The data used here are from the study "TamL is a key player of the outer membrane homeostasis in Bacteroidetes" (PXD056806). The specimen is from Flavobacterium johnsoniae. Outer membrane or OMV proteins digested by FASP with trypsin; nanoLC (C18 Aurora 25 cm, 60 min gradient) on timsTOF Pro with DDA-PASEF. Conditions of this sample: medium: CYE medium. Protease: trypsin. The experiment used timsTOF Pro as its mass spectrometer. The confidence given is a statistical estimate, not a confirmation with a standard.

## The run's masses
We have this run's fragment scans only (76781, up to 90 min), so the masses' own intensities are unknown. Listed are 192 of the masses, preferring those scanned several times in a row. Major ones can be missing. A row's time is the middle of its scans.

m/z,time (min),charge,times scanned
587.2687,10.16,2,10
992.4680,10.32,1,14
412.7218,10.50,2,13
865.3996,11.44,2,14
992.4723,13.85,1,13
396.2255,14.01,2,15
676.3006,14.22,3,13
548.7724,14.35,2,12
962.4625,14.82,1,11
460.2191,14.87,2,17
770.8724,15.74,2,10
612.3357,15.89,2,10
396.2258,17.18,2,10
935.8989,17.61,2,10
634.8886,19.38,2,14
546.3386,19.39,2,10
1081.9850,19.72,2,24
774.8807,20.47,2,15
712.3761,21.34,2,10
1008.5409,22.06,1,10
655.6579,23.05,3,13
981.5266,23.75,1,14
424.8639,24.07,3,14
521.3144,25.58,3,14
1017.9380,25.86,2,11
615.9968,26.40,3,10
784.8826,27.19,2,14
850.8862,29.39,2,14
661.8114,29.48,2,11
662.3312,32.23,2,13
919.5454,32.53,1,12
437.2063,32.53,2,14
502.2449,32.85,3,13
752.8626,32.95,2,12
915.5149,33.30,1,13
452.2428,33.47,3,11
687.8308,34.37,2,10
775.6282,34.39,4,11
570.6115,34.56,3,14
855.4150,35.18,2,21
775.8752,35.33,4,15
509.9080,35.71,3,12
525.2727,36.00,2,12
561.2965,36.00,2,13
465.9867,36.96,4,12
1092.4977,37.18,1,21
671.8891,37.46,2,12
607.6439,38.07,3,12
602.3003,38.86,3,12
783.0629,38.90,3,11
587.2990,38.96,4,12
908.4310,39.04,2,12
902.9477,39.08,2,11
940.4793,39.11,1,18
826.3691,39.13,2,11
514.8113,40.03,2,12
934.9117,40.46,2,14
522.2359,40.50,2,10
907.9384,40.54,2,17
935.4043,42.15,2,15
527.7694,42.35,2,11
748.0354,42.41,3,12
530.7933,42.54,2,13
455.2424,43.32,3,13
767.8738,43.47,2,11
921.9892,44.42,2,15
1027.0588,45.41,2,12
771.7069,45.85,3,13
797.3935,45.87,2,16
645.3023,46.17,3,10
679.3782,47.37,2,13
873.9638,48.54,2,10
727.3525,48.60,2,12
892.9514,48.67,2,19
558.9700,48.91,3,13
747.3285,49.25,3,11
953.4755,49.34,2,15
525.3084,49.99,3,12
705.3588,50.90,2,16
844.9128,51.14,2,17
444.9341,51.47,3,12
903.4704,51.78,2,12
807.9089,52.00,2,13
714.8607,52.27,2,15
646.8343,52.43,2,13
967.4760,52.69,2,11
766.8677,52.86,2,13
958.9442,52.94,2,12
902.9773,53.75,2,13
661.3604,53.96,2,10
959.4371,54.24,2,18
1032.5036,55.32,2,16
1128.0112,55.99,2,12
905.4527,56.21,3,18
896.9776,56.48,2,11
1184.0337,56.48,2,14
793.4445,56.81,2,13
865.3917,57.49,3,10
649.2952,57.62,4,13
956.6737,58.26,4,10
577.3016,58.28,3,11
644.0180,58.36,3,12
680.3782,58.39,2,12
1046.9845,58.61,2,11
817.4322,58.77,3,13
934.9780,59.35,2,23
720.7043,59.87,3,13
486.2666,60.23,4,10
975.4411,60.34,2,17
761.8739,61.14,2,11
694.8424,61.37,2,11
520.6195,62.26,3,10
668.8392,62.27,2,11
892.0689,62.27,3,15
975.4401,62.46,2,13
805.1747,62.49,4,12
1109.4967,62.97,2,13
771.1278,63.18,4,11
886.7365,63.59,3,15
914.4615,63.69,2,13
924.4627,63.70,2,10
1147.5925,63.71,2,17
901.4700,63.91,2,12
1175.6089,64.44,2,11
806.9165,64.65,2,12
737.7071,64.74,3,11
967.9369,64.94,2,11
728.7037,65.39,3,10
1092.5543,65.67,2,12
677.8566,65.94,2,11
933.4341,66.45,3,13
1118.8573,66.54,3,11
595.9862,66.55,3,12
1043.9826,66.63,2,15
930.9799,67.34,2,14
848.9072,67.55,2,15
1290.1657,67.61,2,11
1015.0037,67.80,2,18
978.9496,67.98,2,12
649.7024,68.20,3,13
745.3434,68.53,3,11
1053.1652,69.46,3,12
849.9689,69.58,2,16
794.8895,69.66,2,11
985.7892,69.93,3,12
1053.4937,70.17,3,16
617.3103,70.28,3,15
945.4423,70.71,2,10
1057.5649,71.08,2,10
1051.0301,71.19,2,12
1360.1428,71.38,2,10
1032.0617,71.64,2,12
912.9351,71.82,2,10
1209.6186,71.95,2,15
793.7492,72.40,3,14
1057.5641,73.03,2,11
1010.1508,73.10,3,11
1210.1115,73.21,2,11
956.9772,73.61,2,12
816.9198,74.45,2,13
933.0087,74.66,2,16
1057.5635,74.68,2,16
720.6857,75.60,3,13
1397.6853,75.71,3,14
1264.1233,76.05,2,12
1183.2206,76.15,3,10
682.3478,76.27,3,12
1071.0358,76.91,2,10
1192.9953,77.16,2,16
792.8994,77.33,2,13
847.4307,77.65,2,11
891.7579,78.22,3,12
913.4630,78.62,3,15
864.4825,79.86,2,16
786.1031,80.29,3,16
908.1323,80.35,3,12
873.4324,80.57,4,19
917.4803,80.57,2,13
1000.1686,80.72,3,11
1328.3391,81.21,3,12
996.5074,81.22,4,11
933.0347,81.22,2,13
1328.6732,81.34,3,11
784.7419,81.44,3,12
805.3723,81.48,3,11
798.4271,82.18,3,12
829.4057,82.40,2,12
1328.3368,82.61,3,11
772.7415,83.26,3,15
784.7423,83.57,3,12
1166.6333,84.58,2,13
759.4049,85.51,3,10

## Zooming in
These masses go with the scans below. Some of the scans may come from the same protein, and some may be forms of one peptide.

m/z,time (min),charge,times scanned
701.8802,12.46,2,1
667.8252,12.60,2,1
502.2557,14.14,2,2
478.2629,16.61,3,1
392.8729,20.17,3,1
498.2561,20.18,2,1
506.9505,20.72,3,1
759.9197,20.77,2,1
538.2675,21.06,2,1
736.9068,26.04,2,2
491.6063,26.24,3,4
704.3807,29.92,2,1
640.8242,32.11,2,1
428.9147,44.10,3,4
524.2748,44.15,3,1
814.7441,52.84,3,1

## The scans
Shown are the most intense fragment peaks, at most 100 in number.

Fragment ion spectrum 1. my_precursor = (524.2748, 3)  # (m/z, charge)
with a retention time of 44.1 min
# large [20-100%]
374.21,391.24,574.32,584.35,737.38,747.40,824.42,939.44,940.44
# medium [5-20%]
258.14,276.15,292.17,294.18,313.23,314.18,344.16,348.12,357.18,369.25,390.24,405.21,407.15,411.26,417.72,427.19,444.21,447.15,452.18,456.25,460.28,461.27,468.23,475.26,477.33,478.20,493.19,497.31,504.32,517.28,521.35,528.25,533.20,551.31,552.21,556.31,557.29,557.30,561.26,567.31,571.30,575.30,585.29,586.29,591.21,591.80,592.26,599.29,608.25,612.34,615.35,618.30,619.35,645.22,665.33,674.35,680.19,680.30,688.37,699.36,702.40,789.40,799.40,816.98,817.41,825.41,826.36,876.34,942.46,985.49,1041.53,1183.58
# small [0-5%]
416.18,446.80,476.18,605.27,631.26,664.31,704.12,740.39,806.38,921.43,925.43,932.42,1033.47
Ranked matches:
1) YKVLQDSYNALEK - very strong
From: Chemotaxis protein MotB (SAMN05444388_10823, A0A1M6PAU9)
Fragment assignments:
y2-H2O	258.14
y2	276.15
b2	292.17
b6²⁺	374.21
b3	391.24
b7²⁺	417.72
internal LQDS	444.21
y4	460.28
b4	504.32
y5-H2O	556.31
y5-NH3	557.29
y5	574.32
b10²⁺	591.80
b5-NH3	615.35
y6	737.38
b6	747.40
b7-NH3	817.41
y7	824.42
y8-H2O	921.43
y8	939.44

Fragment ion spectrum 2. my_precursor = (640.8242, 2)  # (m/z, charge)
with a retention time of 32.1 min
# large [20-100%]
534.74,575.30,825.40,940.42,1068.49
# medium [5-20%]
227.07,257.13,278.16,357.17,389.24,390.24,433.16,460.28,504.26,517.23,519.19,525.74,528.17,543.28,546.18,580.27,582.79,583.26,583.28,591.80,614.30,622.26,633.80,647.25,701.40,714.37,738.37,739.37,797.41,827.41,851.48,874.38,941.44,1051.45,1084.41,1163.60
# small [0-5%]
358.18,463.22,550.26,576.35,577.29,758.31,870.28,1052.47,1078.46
Ranked matches:
1) VLQDSYN[Deamidated]ALEK - very strong
From: Chemotaxis protein MotB (SAMN05444388_10823, A0A1M6PAU9)
Fragment assignments:
y3	389.24
y4	460.28
y9-H2O²⁺	525.74
y9²⁺	534.74
b5	543.28
y5	575.30
y6	738.37
y7	825.40
b8-H2O	874.38
y8	940.42
y9-NH3	1051.45
y9	1068.49

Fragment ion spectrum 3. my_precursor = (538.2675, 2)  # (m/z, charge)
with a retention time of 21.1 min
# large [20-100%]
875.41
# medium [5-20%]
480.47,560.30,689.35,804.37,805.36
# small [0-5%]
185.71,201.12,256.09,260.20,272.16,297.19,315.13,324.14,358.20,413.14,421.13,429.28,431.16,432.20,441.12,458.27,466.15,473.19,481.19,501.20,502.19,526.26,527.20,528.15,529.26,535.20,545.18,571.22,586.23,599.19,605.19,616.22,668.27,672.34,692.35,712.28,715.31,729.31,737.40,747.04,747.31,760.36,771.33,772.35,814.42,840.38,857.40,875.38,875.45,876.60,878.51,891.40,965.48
Ranked matches:
1) SIADENADLK - very strong
From: Chemotaxis protein MotB (SAMN05444388_10823, A0A1M6PAU9)
Fragment assignments:
y2	260.20
b3	272.16
y3-NH3	358.20
prec-H2O²⁺	529.26
y5	560.30
y6	689.35
y7	804.37
y8-H2O	857.40
y8	875.41

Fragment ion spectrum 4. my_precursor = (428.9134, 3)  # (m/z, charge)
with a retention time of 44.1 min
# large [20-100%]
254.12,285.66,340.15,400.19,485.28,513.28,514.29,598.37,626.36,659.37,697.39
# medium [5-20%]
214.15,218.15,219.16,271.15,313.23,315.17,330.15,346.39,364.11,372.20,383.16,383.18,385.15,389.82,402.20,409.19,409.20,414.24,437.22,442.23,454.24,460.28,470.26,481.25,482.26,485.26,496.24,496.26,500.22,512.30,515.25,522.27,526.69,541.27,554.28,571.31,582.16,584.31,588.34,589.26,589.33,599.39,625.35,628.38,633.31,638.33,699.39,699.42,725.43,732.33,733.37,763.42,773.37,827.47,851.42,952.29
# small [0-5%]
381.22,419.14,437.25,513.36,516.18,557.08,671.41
Ranked matches:
1) NRELLAQLEAK - very strong
From: Chemotaxis protein MotB (SAMN05444388_10823, A0A1M6PAU9)
Fragment assignments:
y2	218.15
b2-NH3	254.12
b2	271.15
y5-H2O²⁺	285.66
a3	372.20
b3-NH3	383.16
b3	400.19
y4	460.28
a4	485.28
b4-NH3	496.26
b4	513.28
y5-NH3	571.31
y5	588.34
b5	626.36
y6	659.37
b6	697.39

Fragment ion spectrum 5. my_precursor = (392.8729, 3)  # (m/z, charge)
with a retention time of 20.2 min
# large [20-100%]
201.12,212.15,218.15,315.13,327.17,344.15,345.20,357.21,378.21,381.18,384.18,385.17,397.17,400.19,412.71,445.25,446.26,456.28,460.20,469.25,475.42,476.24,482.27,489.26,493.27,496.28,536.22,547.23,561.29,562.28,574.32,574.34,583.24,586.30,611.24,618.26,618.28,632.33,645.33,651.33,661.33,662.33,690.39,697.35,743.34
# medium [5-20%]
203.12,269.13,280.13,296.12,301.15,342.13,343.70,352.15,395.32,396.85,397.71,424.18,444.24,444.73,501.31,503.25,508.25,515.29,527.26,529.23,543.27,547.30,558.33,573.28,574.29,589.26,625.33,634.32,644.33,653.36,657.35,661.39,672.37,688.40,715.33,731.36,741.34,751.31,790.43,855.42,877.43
Ranked matches:
1) DLASTKDDLAK - strong
From: Chemotaxis protein MotB (SAMN05444388_10823, A0A1M6PAU9)
Fragment assignments:
a2	201.12
y2	218.15
y6²⁺	345.20
y4	446.26
y5-H2O	543.27
y5	561.29
b7	731.36
y7	790.43

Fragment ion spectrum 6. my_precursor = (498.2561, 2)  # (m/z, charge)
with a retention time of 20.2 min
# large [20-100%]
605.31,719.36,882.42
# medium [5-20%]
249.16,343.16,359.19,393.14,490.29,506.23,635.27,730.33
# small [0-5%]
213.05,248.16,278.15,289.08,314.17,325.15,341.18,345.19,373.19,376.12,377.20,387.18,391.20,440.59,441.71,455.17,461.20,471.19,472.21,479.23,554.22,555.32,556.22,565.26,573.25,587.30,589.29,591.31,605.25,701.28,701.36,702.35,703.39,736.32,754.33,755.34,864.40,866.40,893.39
Ranked matches:
1) IYNDLETK - very strong
From: Chemotaxis protein MotB (SAMN05444388_10823, A0A1M6PAU9)
Fragment assignments:
y2	248.16
a2	249.16
internal NDL	343.16
y3-H2O	359.19
b3-H2O	373.19
y3	377.20
b3	391.20
internal YND	393.14
y7²⁺	441.71
y4	490.29
b4	506.23
y5-H2O	587.30
y5	605.31
y6	719.36
y7-H2O	864.40
y7	882.42

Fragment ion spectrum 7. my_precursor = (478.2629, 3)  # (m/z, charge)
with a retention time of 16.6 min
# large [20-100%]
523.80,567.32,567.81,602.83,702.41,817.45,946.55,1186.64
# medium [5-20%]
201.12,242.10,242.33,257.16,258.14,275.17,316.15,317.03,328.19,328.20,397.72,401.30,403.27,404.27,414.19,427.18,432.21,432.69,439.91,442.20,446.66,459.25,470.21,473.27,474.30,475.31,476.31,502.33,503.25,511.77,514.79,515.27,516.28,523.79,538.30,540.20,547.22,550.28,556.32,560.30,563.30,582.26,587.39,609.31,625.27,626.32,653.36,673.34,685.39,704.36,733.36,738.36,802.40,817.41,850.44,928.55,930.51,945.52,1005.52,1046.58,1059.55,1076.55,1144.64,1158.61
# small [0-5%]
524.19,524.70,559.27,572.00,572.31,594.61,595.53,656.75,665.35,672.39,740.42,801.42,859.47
Against scan 5, this peptide measures about 256.17 Da heavier. Shifted by that mass, divided by the ion's charge: that scan's y4 to 702.41 (y6 here), y5 to 817.45 (y7 here), y6²⁺ to 473.27 (y8²⁺ here), y7 to 1046.58 (y9 here).
Ranked matches:
1) DLASTKDDLAKQK - very strong
From: Chemotaxis protein MotB (SAMN05444388_10823, A0A1M6PAU9)
Fragment assignments:
a2	201.12
y2-H2O	257.16
y2-NH3	258.14
y2	275.17
internal AKQ	328.20
y3	403.27
internal STKD	432.21
y8²⁺	473.27
y4	474.30
y9-H2O²⁺	514.79
y9-NH3²⁺	515.27
y9²⁺	523.80
y10²⁺	567.32
y5	587.39
y11²⁺	602.83
y6-NH3	685.39
y6	702.41
y7	817.45
y9	1046.58
b11	1158.61
y11-H2O	1186.64

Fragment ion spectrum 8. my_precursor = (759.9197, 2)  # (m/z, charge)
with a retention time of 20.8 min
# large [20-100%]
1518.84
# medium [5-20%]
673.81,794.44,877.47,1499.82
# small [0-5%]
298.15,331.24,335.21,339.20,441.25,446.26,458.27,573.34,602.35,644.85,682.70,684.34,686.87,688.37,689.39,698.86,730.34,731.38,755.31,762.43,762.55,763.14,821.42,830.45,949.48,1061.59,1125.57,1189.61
Ranked matches:
1) LTKDLASTKDDLAK - strong
From: Chemotaxis protein MotB (SAMN05444388_10823, A0A1M6PAU9)
Fragment assignments:
y3	331.24
y4	446.26
b4	458.27
b13²⁺	686.87
y6	689.39
y8	877.47
y10	1061.59
prec	1518.84

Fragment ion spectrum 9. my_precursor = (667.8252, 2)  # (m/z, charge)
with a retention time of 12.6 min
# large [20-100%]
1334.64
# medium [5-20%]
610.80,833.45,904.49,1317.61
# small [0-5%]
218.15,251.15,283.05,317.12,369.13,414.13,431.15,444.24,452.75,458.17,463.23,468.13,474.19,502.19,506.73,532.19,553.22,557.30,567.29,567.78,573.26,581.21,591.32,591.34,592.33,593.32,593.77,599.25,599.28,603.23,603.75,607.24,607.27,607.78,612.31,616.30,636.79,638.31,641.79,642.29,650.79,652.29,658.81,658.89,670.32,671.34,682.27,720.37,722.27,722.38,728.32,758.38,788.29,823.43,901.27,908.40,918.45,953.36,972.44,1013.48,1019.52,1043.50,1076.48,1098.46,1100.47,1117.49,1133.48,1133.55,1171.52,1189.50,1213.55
Ranked matches:
1) NSNDALEKNMAK - very strong
From: Chemotaxis protein MotB (SAMN05444388_10823, A0A1M6PAU9)
Fragment assignments:
y2	218.15
b4-NH3	414.13
b4	431.15
y8-NH3²⁺	444.24
y8²⁺	452.75
y4	463.23
a5	474.19
b5	502.19
y10²⁺	567.29
y5	591.32
y11²⁺	610.80
prec-H2O²⁺	658.81
y6	720.37
y7	833.45
y8	904.49
y9	1019.52
b10-NH3	1100.47
b10	1117.49
y10	1133.55
b11-NH3	1171.52
prec	1334.64

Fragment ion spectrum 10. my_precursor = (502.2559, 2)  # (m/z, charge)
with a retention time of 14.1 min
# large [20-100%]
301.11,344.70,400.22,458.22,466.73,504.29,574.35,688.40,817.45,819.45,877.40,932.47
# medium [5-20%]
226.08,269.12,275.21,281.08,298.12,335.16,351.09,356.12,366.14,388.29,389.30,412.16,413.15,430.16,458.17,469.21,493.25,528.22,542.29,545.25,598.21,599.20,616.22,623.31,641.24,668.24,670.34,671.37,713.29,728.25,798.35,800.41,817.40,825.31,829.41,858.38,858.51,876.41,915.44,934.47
Ranked matches:
1) ADENADLKK - very strong
From: Chemotaxis protein MotB (SAMN05444388_10823, A0A1M6PAU9)
Fragment assignments:
internal NAD	301.11
y6²⁺	344.70
y3	388.29
y7-H2O²⁺	400.22
b4	430.16
y8-NH3²⁺	458.22
y8²⁺	466.73
prec-H2O²⁺	493.25
y5	574.35
b6-H2O	598.21
b6-NH3	599.20
b6	616.22
y6-NH3	671.37
y6	688.40
y7-NH3	800.41
y7	817.45
y8-NH3	915.44
y8	932.47

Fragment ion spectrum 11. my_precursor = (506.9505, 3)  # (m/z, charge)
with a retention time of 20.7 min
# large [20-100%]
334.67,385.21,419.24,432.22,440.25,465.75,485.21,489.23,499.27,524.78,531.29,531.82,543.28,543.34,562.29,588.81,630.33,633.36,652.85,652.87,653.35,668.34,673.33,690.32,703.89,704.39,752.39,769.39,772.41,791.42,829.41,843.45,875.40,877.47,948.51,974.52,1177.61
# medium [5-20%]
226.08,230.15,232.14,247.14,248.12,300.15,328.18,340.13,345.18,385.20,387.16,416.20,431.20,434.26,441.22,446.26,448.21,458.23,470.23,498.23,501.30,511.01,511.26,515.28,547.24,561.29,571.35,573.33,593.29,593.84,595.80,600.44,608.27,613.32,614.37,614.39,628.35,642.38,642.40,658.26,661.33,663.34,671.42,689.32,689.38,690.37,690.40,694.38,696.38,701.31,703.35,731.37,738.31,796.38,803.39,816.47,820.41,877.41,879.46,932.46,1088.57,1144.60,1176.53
Same neutral mass as scan 8, in a different charge state and at about the same time. Recurring here: scan 8's y4, y6 and y8.
Ranked matches:
1) LTKDLASTKDDLAK - very strong
From: Chemotaxis protein MotB (SAMN05444388_10823, A0A1M6PAU9)
Fragment assignments:
b4-H2O	440.25
y4	446.26
y9-H2O²⁺	465.75
y10²⁺	531.29
y5-H2O	543.28
y5	561.29
b5	571.35
y11²⁺	588.81
a6	614.39
b6	642.38
y12²⁺	652.85
y12²⁺ M+1	653.35
y6	689.38
y13-H2O²⁺	694.38
y7-H2O	772.41
y8	877.47
y9	948.51

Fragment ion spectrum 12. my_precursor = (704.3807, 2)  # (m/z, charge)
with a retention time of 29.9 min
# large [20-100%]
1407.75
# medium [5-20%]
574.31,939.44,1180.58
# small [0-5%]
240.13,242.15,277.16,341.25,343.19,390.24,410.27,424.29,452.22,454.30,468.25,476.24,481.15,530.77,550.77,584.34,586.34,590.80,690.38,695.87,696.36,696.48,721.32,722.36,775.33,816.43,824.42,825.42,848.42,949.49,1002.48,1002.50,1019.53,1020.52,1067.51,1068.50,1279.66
Against scan 1, this peptide measures about 163.06 Da lighter. Recurring here: that scan's y5, y7 and y8. Shifted by that mass: that scan's b6 to 584.34 (b5 here).
Ranked matches:
1) KVLQDSYNALEK - very strong
From: Chemotaxis protein MotB (SAMN05444388_10823, A0A1M6PAU9)
Fragment assignments:
b3	341.25
y5	574.31
b5	584.34
y10²⁺	590.80
prec-NH3²⁺	695.87
b7-H2O	816.43
y7	824.42
y8	939.44
b9-NH3	1002.48
b9	1019.53
y9	1067.51
y10	1180.58
y11	1279.66
prec	1407.75

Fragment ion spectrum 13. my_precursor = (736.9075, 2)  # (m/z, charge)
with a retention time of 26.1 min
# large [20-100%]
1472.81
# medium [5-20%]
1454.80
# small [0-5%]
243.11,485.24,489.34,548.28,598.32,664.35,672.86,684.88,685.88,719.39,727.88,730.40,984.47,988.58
Ranked matches:
1) NQLELDRDKLTK - strong
From: Chemotaxis protein MotB (SAMN05444388_10823, A0A1M6PAU9)
Fragment assignments:
b2	243.11
b4	485.24
y4	489.34
b9-NH3²⁺	548.28
b5	598.32
b8	984.47
y8	988.58
prec	1472.81

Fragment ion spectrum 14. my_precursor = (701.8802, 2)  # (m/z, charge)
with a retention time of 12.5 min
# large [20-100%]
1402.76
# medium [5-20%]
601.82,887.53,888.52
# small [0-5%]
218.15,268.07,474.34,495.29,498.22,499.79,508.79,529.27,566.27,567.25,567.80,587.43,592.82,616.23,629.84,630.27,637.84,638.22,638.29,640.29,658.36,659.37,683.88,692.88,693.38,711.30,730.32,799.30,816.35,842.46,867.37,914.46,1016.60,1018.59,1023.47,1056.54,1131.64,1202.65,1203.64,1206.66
Relative to scan 3, this peptide measures about 327.23 Da heavier. Moved by the same mass: scan 3's y2 to 587.43 (y5 here), y5 to 887.53 (y8 here), y8 to 1202.65 (y11 here).
Ranked matches:
1) SIADENADLKKAK - very strong
From: Chemotaxis protein MotB (SAMN05444388_10823, A0A1M6PAU9)
Fragment assignments:
y2	218.15
y4	474.34
b5-H2O	498.22
y9-H2O²⁺	499.79
y9²⁺	508.79
b10²⁺	529.27
y5	587.43
y11-H2O²⁺	592.82
y11²⁺	601.82
b6	630.27
y12²⁺	658.36
prec-H2O²⁺	692.88
prec-H2O²⁺ M+1	693.38
b8-NH3	799.30
b8	816.35
y8	887.53
y11	1202.65
prec	1402.76

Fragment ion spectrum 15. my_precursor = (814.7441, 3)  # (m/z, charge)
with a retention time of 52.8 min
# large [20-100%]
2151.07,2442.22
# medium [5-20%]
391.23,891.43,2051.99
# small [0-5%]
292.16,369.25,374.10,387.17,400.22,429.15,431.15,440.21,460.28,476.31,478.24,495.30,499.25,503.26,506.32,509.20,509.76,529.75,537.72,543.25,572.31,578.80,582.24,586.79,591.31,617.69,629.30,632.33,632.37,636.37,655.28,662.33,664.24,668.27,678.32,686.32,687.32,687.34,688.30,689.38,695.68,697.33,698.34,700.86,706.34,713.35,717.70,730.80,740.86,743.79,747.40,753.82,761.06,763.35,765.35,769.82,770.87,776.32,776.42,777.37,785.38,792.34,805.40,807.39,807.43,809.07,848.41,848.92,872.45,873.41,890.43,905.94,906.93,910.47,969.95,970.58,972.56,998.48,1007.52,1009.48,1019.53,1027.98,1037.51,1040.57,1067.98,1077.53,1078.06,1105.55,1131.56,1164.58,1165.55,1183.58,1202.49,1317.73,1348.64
Compared with scan 1, this peptide measures about 871.41 Da heavier. Shared peaks include that scan's b2, b3, b6 and y4.
Ranked matches:
1) YKVLQDSYNALEKNSNDALEK - strong
From: Chemotaxis protein MotB (SAMN05444388_10823, A0A1M6PAU9)
Fragment assignments:
b2	292.16
b3	391.23
internal NSND	431.15
y4	460.28
b8²⁺	499.25
y9²⁺	509.76
b5	632.37
b6	747.40
prec-NH3³⁺	809.07
y15²⁺	848.41
y8-NH3	873.41
y8	890.43
y16²⁺	905.94
y17²⁺	969.95
y20-NH3²⁺	1131.56
b10-H2O	1164.58
b10-NH3	1165.55
y18	2051.99
y19	2151.07
prec	2442.22

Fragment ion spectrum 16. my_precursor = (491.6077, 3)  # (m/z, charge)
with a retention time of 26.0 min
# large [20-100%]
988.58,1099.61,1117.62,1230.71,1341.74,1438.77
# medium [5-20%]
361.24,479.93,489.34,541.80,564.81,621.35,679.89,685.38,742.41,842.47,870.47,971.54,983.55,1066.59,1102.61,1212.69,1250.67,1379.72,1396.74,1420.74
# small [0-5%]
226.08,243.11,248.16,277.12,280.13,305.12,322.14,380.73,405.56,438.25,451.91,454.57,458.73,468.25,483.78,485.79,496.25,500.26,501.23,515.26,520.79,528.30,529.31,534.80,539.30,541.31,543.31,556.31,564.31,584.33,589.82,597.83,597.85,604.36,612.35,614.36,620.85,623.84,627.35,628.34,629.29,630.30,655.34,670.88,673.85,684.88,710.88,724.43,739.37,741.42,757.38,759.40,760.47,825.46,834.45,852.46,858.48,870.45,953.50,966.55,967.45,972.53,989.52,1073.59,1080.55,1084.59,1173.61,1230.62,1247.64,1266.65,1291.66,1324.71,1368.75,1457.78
Same neutral mass as scan 13, at another charge and at about the same time. Shared peaks include that scan's b2, y4 and y8.
Ranked matches:
1) NQLELDRDKLTK - very strong
From: Chemotaxis protein MotB (SAMN05444388_10823, A0A1M6PAU9)
Fragment assignments:
b2-NH3	226.08
b2	243.11
y2	248.16
y3	361.24
y6²⁺	380.73
y7²⁺	438.25
y8-H2O²⁺	485.79
y4	489.34
internal DRDK	515.26
y5	604.36
b11-NH3²⁺	655.34
y11-H2O²⁺	670.88
y11²⁺	679.89
y6	760.47
y7-NH3	858.48
b8-NH3	967.45
y8-NH3	971.54
y8	988.58
y9-H2O	1099.61
y9	1117.62
y10-H2O	1212.69
y10	1230.71
y11-NH3	1341.74

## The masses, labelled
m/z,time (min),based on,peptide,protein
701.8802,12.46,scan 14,SIADENADLKKAK,Chemotaxis protein MotB (A0A1M6PAU9)
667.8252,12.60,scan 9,NSNDALEKNMAK,Chemotaxis protein MotB (A0A1M6PAU9)
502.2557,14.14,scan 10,ADENADLKK,Chemotaxis protein MotB (A0A1M6PAU9)
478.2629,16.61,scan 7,DLASTKDDLAKQK,Chemotaxis protein MotB (A0A1M6PAU9)
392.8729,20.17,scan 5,DLASTKDDLAK,Chemotaxis protein MotB (A0A1M6PAU9)
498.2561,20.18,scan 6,IYNDLETK,Chemotaxis protein MotB (A0A1M6PAU9)
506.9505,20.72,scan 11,LTKDLASTKDDLAK,Chemotaxis protein MotB (A0A1M6PAU9)
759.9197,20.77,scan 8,LTKDLASTKDDLAK,Chemotaxis protein MotB (A0A1M6PAU9)
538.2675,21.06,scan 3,SIADENADLK,Chemotaxis protein MotB (A0A1M6PAU9)
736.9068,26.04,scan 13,NQLELDRDKLTK,Chemotaxis protein MotB (A0A1M6PAU9)
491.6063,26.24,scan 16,NQLELDRDKLTK,Chemotaxis protein MotB (A0A1M6PAU9)
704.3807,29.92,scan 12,KVLQDSYNALEK,Chemotaxis protein MotB (A0A1M6PAU9)
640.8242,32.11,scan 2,VLQDSYN[Deamidated]ALEK,Chemotaxis protein MotB (A0A1M6PAU9)
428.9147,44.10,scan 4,NRELLAQLEAK,Chemotaxis protein MotB (A0A1M6PAU9)
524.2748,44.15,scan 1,YKVLQDSYNALEK,Chemotaxis protein MotB (A0A1M6PAU9)
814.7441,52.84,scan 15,YKVLQDSYNALEKNSNDALEK,Chemotaxis protein MotB (A0A1M6PAU9)

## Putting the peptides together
- Scans 1, 2, 3, 4, 5, 6, 7, 8, 9, 10, 11, 12, 13, 14, 15 and 16: 14 peptides of Chemotaxis protein MotB (SAMN05444388_10823, A0A1M6PAU9). These scans cover residues 24-31, 41-78 and 88-123 of its 314 residues.